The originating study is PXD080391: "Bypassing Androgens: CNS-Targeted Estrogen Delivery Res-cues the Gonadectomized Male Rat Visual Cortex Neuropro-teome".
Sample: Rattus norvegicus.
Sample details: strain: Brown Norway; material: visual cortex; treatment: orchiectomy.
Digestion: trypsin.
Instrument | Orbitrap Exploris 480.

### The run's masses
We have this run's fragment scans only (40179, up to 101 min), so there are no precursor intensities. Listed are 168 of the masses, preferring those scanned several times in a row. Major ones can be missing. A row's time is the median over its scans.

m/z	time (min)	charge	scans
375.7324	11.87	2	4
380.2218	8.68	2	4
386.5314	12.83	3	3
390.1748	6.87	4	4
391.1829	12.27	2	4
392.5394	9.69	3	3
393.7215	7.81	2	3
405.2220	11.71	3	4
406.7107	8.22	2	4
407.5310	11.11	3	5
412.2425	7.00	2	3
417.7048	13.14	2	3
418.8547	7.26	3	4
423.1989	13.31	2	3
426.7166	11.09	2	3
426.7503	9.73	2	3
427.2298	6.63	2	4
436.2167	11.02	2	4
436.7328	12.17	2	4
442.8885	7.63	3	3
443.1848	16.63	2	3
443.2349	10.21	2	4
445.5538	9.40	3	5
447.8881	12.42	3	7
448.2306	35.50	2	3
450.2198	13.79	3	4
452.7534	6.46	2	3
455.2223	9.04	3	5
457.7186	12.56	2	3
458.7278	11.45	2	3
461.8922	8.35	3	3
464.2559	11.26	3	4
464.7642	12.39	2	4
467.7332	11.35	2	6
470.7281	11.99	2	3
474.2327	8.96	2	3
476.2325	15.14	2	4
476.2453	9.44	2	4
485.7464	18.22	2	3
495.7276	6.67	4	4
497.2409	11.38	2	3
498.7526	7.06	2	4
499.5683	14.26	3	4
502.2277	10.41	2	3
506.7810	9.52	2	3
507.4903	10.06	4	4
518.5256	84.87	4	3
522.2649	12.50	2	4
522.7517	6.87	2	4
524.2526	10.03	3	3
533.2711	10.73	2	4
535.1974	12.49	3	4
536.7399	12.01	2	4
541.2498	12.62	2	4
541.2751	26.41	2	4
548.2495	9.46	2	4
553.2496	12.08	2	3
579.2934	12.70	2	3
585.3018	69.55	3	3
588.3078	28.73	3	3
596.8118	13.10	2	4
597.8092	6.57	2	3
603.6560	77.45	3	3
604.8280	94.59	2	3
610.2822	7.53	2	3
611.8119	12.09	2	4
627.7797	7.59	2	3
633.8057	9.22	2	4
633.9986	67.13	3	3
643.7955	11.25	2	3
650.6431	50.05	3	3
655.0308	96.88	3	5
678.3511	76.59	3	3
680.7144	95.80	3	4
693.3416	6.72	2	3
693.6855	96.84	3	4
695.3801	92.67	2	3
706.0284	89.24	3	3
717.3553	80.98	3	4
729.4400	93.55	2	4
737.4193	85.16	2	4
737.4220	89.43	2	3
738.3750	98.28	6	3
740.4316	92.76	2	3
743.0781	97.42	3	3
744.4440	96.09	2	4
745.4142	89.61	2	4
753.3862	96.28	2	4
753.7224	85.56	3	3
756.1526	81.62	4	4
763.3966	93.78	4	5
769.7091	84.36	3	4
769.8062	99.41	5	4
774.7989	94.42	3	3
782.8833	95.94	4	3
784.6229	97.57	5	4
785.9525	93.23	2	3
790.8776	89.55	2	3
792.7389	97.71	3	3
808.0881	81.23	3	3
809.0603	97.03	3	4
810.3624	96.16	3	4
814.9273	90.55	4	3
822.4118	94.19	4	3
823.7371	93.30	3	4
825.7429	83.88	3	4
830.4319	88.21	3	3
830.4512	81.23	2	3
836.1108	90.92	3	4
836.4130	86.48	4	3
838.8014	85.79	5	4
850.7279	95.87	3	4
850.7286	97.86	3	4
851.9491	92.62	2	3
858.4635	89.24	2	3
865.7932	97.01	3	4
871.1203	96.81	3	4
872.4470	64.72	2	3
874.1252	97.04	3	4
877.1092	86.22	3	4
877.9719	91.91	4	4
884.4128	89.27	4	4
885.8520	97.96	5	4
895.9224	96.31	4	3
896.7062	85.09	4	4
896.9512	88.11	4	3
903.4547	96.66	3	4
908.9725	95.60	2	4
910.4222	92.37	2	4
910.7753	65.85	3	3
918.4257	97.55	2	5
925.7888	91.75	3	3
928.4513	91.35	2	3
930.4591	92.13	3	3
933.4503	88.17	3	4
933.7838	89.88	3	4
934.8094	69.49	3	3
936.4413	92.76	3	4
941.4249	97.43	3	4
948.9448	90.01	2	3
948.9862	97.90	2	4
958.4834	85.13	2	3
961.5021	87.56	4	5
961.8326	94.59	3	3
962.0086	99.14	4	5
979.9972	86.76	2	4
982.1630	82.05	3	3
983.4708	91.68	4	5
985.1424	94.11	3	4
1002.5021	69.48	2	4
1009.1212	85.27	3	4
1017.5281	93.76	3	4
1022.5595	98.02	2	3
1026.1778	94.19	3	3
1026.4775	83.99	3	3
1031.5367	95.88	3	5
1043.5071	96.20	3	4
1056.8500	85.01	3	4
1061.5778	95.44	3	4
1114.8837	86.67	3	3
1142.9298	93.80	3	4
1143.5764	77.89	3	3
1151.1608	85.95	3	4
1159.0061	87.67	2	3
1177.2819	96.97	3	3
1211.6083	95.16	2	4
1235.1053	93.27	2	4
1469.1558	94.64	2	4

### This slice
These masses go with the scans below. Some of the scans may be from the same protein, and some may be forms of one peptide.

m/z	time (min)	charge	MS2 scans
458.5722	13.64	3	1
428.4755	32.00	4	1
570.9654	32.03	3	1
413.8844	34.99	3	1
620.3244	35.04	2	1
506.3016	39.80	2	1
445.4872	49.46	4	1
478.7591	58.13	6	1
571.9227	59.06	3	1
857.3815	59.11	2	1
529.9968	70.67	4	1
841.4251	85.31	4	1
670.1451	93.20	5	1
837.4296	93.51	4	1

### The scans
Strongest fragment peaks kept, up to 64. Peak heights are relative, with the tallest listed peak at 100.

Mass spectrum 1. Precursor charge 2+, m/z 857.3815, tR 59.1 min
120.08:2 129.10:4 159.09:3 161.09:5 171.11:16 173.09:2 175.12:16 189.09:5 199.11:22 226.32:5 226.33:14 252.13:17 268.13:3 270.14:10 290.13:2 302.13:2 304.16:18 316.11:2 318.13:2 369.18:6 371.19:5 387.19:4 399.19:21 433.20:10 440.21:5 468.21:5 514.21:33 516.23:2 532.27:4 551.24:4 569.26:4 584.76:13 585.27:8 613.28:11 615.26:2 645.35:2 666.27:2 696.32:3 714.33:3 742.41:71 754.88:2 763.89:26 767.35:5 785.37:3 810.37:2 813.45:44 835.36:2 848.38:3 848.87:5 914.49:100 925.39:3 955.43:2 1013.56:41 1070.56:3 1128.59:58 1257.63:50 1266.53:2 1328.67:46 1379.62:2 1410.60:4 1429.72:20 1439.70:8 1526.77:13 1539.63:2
Annotated peaks: {"304.16": "y2", "175.12": "y1", "584.76": "y9++", "433.20": "y3", "848.87": "precursor-NH3++", "1410.60": "b11", "848.38": "precursor-H2O++", "159.09": "immonium W", "925.39": "y7", "318.13": "b2", "120.08": "immonium F", "615.26": "b5-H2O", "290.13": "a2", "1266.53": "y10-NH3", "1539.63": "b12", "810.37": "y6", "1379.62": "y11-NH3"}
Candidates, best first:
#1 WMIDSRDEFTEER 90%
Looks chimeric with: STPTAEDVTAPLVEER, charge 2, m/z 857.93; its peaks: b2 189.09, b4 387.19, y4 532.27, y5 645.35, y6 742.41, y7 813.45, y8 914.49, y9 1013.56, y10 1128.59, y11 1257.63, y12 1328.67, y13 1429.72, y14 1526.77

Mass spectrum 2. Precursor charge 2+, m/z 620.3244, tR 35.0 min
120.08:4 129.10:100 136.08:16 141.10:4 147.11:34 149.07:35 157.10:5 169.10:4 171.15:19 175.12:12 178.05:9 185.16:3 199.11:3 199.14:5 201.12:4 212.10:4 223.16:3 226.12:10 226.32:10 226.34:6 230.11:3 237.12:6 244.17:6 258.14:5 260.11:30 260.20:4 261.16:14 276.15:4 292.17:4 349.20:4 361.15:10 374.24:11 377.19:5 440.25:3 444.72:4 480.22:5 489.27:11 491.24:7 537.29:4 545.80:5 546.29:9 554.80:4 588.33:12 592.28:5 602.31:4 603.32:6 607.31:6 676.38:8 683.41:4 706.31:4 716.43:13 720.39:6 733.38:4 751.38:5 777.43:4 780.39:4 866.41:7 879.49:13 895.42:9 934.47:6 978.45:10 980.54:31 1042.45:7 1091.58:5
Annotated peaks: {"129.10": "y1-H2O", "147.11": "y1", "980.54": "y8", "260.11": "b2", "136.08": "immonium Y", "261.16": "y2", "716.43": "y6", "879.49": "y7", "588.33": "y5", "374.24": "y3", "489.27": "y4", "361.15": "b3", "546.29": "y9-NH3++", "866.41": "b7", "545.80": "y9-H2O++", "751.38": "b6", "1091.58": "y9-NH3", "554.80": "y9++", "440.25": "y7++"}
Candidates, best first:
#1 MQTYKVDLNK 99%

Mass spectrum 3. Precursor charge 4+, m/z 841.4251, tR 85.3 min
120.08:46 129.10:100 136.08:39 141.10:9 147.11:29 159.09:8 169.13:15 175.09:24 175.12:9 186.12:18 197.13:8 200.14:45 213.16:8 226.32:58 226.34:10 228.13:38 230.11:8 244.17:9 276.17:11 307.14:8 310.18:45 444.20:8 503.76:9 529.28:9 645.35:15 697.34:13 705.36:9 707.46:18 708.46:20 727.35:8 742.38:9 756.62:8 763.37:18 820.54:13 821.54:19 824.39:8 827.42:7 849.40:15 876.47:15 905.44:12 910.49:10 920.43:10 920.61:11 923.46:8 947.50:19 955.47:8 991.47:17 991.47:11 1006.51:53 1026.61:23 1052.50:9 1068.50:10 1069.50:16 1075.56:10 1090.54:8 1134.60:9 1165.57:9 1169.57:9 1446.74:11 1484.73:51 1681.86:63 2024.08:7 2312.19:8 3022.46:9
Annotated peaks: {"129.10": "y1-H2O", "1006.51": "y8", "120.08": "immonium F", "200.14": "a2", "310.18": "y2", "136.08": "immonium Y", "228.13": "b2", "147.11": "y1", "697.34": "int(PEELID)", "905.44": "b9-H2O", "742.38": "y11++", "1052.50": "b10", "503.76": "y8++", "3022.46": "y26", "1134.60": "y9", "159.09": "immonium W", "923.46": "b9", "824.39": "b8", "827.42": "y13++", "2024.08": "y16"}
Candidates, best first:
#1 NIIHGSDSVESAEKEIGLW(+15.99)FKPEELIDYK 40%

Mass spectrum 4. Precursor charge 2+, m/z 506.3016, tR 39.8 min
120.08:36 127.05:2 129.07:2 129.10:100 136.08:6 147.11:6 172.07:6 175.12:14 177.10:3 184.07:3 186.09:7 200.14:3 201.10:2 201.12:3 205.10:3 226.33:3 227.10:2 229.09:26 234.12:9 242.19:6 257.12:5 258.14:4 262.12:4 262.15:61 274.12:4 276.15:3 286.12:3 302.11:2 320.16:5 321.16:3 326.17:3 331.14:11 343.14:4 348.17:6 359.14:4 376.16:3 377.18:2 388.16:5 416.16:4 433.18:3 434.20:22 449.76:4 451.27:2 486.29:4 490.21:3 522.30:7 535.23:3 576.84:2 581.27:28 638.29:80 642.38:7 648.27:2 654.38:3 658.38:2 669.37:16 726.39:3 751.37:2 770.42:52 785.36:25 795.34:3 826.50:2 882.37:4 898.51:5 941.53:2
Annotated peaks: {"770.42": "y6", "120.08": "immonium F", "669.37": "y5", "175.12": "y1", "522.30": "y4", "242.19": "b2", "136.08": "immonium Y", "320.16": "int(TFA)", "898.51": "y7", "449.76": "y7++", "321.16": "y2-NH3", "451.27": "y3"}
Candidates, best first:
#1 IKTFAIYR 99%
Looks chimeric with: GGNFGFGDSR, charge 2, m/z 507.23; its peaks: b3 229.09, y2 262.15, b4 376.16, y3 377.18, b5 433.18, y4 434.20, y5 581.27, y6 638.29, y7 785.36

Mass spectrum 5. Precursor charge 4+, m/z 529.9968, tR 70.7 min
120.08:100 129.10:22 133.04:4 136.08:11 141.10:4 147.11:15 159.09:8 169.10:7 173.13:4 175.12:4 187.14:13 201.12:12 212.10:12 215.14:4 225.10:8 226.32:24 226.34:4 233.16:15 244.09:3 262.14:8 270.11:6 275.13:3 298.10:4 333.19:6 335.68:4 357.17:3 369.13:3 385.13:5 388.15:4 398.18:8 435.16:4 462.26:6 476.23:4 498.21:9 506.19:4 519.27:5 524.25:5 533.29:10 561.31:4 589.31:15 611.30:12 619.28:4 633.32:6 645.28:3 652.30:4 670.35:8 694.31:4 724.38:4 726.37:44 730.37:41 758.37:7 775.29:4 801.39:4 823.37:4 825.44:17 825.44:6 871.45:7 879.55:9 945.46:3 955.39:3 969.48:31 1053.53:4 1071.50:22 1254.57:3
Annotated peaks: {"120.08": "immonium F", "726.37": "b6", "730.37": "y5", "129.10": "y1-H2O", "1071.50": "b9", "825.44": "b7", "589.31": "b5", "147.11": "y1", "212.10": "int(PN)", "398.18": "int(PNW)", "159.09": "immonium W", "633.32": "y4", "333.19": "y2", "519.27": "y3", "476.23": "b4", "694.31": "b12++", "561.31": "a5", "357.17": "y5-NH3++", "1254.57": "b11-H2O"}
Candidates, best first:
#1 RGDFIHVMDNSDPNWWK 99%
Looks chimeric with: FLSHC(+57.02)LLVTLAC(+57.02)HHPGDFTPAMHASLDK, charge 6, m/z 530.09; its peaks: y2 262.14, y4 462.26, y5 533.29, b5 645.28, y6 670.35, b6 758.37, y7 801.39, b7 871.45, y9 969.48

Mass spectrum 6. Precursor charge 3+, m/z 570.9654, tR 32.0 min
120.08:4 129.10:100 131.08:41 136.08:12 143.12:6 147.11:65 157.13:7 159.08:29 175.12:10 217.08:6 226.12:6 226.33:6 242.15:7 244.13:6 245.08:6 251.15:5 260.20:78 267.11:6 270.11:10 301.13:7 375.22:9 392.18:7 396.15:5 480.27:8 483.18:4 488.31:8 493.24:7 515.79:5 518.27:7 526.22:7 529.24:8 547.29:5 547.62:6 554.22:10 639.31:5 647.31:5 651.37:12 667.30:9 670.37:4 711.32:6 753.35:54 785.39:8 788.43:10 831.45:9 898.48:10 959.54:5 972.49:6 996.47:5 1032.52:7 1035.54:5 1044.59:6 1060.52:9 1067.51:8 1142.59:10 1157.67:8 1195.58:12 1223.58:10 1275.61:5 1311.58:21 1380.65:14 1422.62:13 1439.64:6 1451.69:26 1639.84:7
Annotated peaks: {"129.10": "y1-H2O", "260.20": "y2", "147.11": "y1", "131.08": "a2", "159.08": "b2", "1451.69": "b12", "136.08": "immonium Y", "1195.58": "a10", "651.37": "y5", "898.48": "y7-H2O", "1223.58": "b10", "554.22": "b5", "788.43": "y6", "270.11": "b3-H2O", "1060.52": "b9", "375.22": "y3", "667.30": "b6", "1157.67": "y9", "529.24": "int(HYID)", "488.31": "y4", "518.27": "y12+++", "526.22": "a5", "1639.84": "y13", "1032.52": "a9", "301.13": "int(HY)", "392.18": "int(YID)", "217.08": "int(SE)", "547.62": "y13+++ isotope", "1044.59": "y8", "267.11": "int(EH)", "251.15": "int(HL)", "547.29": "y13+++", "639.31": "a6", "396.15": "int(EEH)", "483.18": "int(SEEH)"}
Candidates, best first:
#1 ASEEHLKQHYIDLK 99%
Looks chimeric with: SALQDEADKPYSSGSR, charge 3, m/z 570.94; its peaks: y1 175.12, y5 493.24, y7 753.35, y9 996.47, y10 1067.51, y12 1311.58, y13 1439.64

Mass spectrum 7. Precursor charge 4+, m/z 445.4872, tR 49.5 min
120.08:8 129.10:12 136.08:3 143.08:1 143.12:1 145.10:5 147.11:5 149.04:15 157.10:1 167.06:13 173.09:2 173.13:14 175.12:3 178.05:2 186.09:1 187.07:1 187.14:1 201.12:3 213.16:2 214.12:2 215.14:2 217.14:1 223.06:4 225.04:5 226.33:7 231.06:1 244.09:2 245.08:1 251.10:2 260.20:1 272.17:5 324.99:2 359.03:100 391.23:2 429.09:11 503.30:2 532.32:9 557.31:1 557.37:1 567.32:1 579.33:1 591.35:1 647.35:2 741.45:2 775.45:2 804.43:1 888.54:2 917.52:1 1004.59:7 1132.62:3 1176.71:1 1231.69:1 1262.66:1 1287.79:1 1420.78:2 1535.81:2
Annotated peaks: {"129.10": "y1-H2O", "120.08": "immonium F", "147.11": "y1", "145.10": "a2", "1535.81": "y13", "173.09": "b2", "1420.78": "y12", "260.20": "y2", "1176.71": "y10", "187.14": "y3++"}
Candidates, best first:
#1 ATADDELSFKRGDILK 90%

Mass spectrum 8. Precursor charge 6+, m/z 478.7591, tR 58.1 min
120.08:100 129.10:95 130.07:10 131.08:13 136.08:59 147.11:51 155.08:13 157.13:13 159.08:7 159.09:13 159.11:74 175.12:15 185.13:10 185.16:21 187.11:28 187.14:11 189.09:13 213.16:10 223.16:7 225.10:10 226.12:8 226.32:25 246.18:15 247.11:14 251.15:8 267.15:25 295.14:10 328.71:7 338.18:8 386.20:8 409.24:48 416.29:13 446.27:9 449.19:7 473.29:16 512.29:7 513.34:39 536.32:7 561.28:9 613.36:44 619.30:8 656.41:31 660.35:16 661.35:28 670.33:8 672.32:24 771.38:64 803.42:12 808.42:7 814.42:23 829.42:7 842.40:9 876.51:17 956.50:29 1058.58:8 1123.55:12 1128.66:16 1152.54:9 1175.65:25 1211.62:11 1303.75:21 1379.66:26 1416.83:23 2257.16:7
Against scan 6, the neutral mass is about 1156.64 Da heavier. Shared peaks include scan 6's b2 and y1. Shifted by that mass: that scan's y2 to 1416.83 (y12 here).
Annotated peaks: {"120.08": "immonium F", "129.10": "y1-H2O", "136.08": "immonium Y", "147.11": "y1", "513.34": "y5", "1175.65": "y10", "1416.83": "y12", "1303.75": "y11", "246.18": "y2", "416.29": "y4", "131.08": "a2", "159.08": "b2"}
Candidates, best first:
#1 ASEEHLKQHYIDLKDRPFFPGLVK 90%

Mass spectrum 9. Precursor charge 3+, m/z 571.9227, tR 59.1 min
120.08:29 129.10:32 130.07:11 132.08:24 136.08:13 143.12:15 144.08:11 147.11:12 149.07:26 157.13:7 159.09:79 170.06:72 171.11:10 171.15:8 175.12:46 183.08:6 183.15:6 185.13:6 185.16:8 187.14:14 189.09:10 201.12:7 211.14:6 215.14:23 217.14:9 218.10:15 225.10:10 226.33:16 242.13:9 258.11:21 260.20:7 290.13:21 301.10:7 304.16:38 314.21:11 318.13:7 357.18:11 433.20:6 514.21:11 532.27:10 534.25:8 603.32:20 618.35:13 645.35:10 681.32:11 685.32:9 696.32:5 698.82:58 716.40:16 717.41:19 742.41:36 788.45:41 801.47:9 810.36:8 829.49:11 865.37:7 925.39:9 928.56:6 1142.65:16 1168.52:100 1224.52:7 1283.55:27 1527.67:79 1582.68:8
The same neutral mass as scan 1, at another charge and at about the same time. Recurring here: that scan's b2, y1, y2, y3, y6 and y7.
Annotated peaks: {"1168.52": "y9", "1527.67": "y12", "159.09": "immonium W", "698.82": "y11++", "175.12": "y1", "304.16": "y2", "120.08": "immonium F", "1283.55": "y10", "290.13": "a2", "681.32": "y5", "925.39": "y7", "534.25": "y4", "810.36": "y6", "318.13": "b2", "433.20": "y3"}
Candidates, best first:
#1 WMIDSRDEFTEER 99%
Looks chimeric with: TLVLIGASGVGR, charge 2, m/z 571.85; its peaks: b2 215.14, b3 314.21, y7 603.32, y8 716.40, y9 829.49, y10 928.56

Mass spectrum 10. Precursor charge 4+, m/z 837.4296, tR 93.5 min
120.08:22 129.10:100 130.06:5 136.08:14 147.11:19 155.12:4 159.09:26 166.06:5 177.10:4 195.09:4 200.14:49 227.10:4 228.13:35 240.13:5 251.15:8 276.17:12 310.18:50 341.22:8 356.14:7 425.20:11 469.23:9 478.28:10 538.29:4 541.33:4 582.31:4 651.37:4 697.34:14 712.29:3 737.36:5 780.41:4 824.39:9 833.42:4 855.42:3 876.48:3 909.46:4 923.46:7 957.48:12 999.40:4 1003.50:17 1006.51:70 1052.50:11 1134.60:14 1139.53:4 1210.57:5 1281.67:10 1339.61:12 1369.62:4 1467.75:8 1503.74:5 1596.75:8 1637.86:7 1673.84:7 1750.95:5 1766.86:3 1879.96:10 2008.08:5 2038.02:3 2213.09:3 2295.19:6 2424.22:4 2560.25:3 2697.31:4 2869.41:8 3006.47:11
Annotated peaks: {"129.10": "y1-H2O", "1006.51": "y8", "310.18": "y2", "200.14": "a2", "228.13": "b2", "159.09": "immonium W", "120.08": "immonium F", "147.11": "y1", "697.34": "int(PEELID)", "136.08": "immonium Y", "1134.60": "y9", "276.17": "int(FK)", "1339.61": "b13", "1052.50": "b10", "3006.47": "y26", "425.20": "y3", "478.28": "b4", "1281.67": "y10", "469.23": "int(PEEL)", "824.39": "b8", "251.15": "int(IH)", "1467.75": "y11", "2869.41": "y25", "1596.75": "b15", "341.22": "b3", "923.46": "b9", "356.14": "int(PEE)", "1637.86": "y13", "1673.84": "precursor++", "2295.19": "y19", "737.36": "b7", "1503.74": "y26++", "1210.57": "b12", "2008.08": "y16", "1750.95": "y14", "538.29": "y4", "1139.53": "b11", "780.41": "y6", "582.31": "int(PEELI)", "909.46": "y7", "2424.22": "y20", "195.09": "int(HG)", "227.10": "int(PE)", "651.37": "y5", "855.42": "b16++", "1766.86": "b17", "2213.09": "b20"}
Candidates, best first:
#1 NIIHGSDSVESAEKEIGLWFKPEELIDYK 99%

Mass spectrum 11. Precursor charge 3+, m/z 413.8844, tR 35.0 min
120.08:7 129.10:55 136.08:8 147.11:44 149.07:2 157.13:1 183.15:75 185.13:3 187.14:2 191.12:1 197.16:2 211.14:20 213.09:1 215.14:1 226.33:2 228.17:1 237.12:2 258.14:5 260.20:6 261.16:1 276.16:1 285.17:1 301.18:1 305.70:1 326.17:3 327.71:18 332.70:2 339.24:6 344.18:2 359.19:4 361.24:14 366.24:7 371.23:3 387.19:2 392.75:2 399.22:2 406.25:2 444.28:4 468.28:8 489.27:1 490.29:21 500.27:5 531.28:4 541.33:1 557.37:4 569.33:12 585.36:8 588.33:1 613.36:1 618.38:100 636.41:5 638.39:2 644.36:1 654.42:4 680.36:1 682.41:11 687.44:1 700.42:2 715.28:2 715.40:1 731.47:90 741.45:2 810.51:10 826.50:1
Same neutral mass as scan 2, at another charge and at about the same time. Recurring here: that scan's y1, y2, y4 and y5.
Annotated peaks: {"129.10": "y1-H2O", "147.11": "y1", "136.08": "immonium Y", "588.33": "y5", "489.27": "y4", "261.16": "y2"}
Candidates, best first:
#1 MQTYKVDLNK 90%

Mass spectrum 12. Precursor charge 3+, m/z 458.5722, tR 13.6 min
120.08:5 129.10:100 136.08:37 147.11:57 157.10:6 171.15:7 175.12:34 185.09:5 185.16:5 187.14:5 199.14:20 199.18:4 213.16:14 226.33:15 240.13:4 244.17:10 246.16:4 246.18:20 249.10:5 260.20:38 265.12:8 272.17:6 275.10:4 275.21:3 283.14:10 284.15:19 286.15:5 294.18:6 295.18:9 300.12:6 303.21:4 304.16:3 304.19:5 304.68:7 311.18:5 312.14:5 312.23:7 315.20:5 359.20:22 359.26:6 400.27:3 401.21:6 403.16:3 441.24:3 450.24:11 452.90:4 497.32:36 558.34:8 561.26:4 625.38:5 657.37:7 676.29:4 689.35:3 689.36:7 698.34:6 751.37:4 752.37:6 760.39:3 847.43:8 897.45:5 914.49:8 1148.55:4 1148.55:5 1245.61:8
Annotated peaks: {"175.12": "y1", "359.20": "y3", "558.34": "y5", "1245.61": "y12", "847.43": "y8", "157.10": "b3++", "1148.55": "y11", "452.90": "precursor-NH3+++", "760.39": "y7"}
Candidates, best first:
#1 KPSDVSSDAKPSR 90%

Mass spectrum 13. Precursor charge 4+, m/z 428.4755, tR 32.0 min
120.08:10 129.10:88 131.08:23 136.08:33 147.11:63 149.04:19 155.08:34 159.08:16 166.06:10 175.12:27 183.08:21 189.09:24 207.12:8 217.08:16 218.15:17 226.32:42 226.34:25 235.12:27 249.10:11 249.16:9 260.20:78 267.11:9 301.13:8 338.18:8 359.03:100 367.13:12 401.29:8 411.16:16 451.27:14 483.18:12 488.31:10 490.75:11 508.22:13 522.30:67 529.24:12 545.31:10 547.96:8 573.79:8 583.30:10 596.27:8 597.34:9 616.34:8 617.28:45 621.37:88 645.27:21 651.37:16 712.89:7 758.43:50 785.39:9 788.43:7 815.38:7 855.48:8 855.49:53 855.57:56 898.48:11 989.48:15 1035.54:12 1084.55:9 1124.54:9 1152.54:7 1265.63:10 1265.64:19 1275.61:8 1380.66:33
The same neutral mass as scan 6, at another charge and at about the same time. Recurring here: that scan's b2, y1, y2, y4, y5 and y6.
Annotated peaks: {"129.10": "y1-H2O", "260.20": "y2", "147.11": "y1", "136.08": "immonium Y", "131.08": "a2", "651.37": "y5", "159.08": "b2", "898.48": "y7-H2O", "488.31": "y4", "788.43": "y6"}
Candidates, best first:
#1 ASEEHLKQHYIDLK 90%
Looks chimeric with: QADNPHVALYR, charge 3, m/z 428.55; its peaks: y1 175.12, y2 338.18, y3 451.27, y4 522.30, y5 621.37, y6 758.43, y7 855.48, y9 1084.55

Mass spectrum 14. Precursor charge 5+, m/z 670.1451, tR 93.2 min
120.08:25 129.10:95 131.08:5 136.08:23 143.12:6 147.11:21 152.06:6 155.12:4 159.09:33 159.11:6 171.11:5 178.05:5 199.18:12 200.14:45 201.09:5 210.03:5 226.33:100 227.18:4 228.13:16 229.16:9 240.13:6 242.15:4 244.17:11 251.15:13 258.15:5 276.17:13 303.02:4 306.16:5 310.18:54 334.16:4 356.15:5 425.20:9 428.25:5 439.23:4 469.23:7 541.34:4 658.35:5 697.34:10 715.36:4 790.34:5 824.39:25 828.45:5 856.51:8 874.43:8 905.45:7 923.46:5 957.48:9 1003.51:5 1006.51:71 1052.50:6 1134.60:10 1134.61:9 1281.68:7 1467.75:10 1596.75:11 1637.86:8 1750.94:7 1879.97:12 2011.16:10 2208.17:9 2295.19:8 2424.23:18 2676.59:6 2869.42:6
The same neutral mass as scan 10, at another charge and at about the same time. Shared peaks include that scan's y9, y10, y11, y13, y14, y19, y20 and y25.
Annotated peaks: {"129.10": "y1-H2O", "1006.51": "y8", "310.18": "y2", "200.14": "a2", "159.09": "immonium W", "824.39": "b8", "120.08": "immonium F", "136.08": "immonium Y", "147.11": "y1", "2424.23": "y20", "228.13": "b2", "251.15": "int(IH)", "276.17": "int(FK)", "199.18": "int(II-CO)", "1596.75": "b15", "697.34": "int(PEELID)", "1467.75": "y11", "1134.60": "y9", "425.20": "y3", "2208.17": "y18", "2295.19": "y19", "1637.86": "y13", "1750.94": "y14", "905.45": "b9-H2O", "1281.68": "y10", "469.23": "int(PEEL)", "143.12": "int(IG-CO)", "2869.42": "y25", "240.13": "int(EK-H2O)", "1052.50": "b10", "171.11": "int(IG)", "923.46": "b9", "356.15": "int(PEE)", "201.09": "int(AE)", "428.25": "int(KEIG)", "306.16": "int(WF-CO)", "258.15": "int(EK)", "334.16": "int(WF)", "227.18": "int(II)"}
Candidates, best first:
#1 NIIHGSDSVESAEKEIGLWFKPEELIDYK 99%

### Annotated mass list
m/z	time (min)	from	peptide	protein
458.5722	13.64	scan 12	KPSDVSSDAKPSR	Prcc
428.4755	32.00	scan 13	ASEEHLKQHYIDLK	Nme2
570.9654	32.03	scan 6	ASEEHLKQHYIDLK	Nme2
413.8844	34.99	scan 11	MQTYKVDLNK	Sdhb
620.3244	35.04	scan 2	MQTYKVDLNK	Sdhb
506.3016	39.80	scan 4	IKTFAIYR	Sdhb
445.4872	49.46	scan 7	ATADDELSFKRGDILK	Grb2
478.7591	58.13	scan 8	ASEEHLKQHYIDLKDRPFFPGLVK	Nme2
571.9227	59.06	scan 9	WMIDSRDEFTEER	Sdhb
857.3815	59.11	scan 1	WMIDSRDEFTEER	Sdhb
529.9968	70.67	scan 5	RGDFIHVMDNSDPNWWK	Grb2
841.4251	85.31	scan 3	NIIHGSDSVESAEKEIGLW(+15.99)FKPEELIDYK (only a guess)	Nme2, if the peptide is right
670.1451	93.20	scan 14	NIIHGSDSVESAEKEIGLWFKPEELIDYK	Nme2
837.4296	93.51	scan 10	NIIHGSDSVESAEKEIGLWFKPEELIDYK	Nme2

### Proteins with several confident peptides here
- Scans 1, 2, 4, 9 and 11: 3 peptides of Succinate dehydrogenase [ubiquinone] iron-sulfur subunit, mitochondrial (Sdhb, P21913). These scans cover residues 41-48, 60-69 and 220-232 of its 282 residues.
- Scans 5 and 7: 2 peptides of Growth factor receptor-bound protein 2 (Grb2, P62994). These scans cover residues 11-26 and 179-195 of its 217 residues.
- Scans 6, 8, 10, 13 and 14: 3 peptides of Nucleoside diphosphate kinase B (Nme2, P19804). These scans cover residues 43-66 and 115-143 of its 152 residues. Scan 3 may belong here too.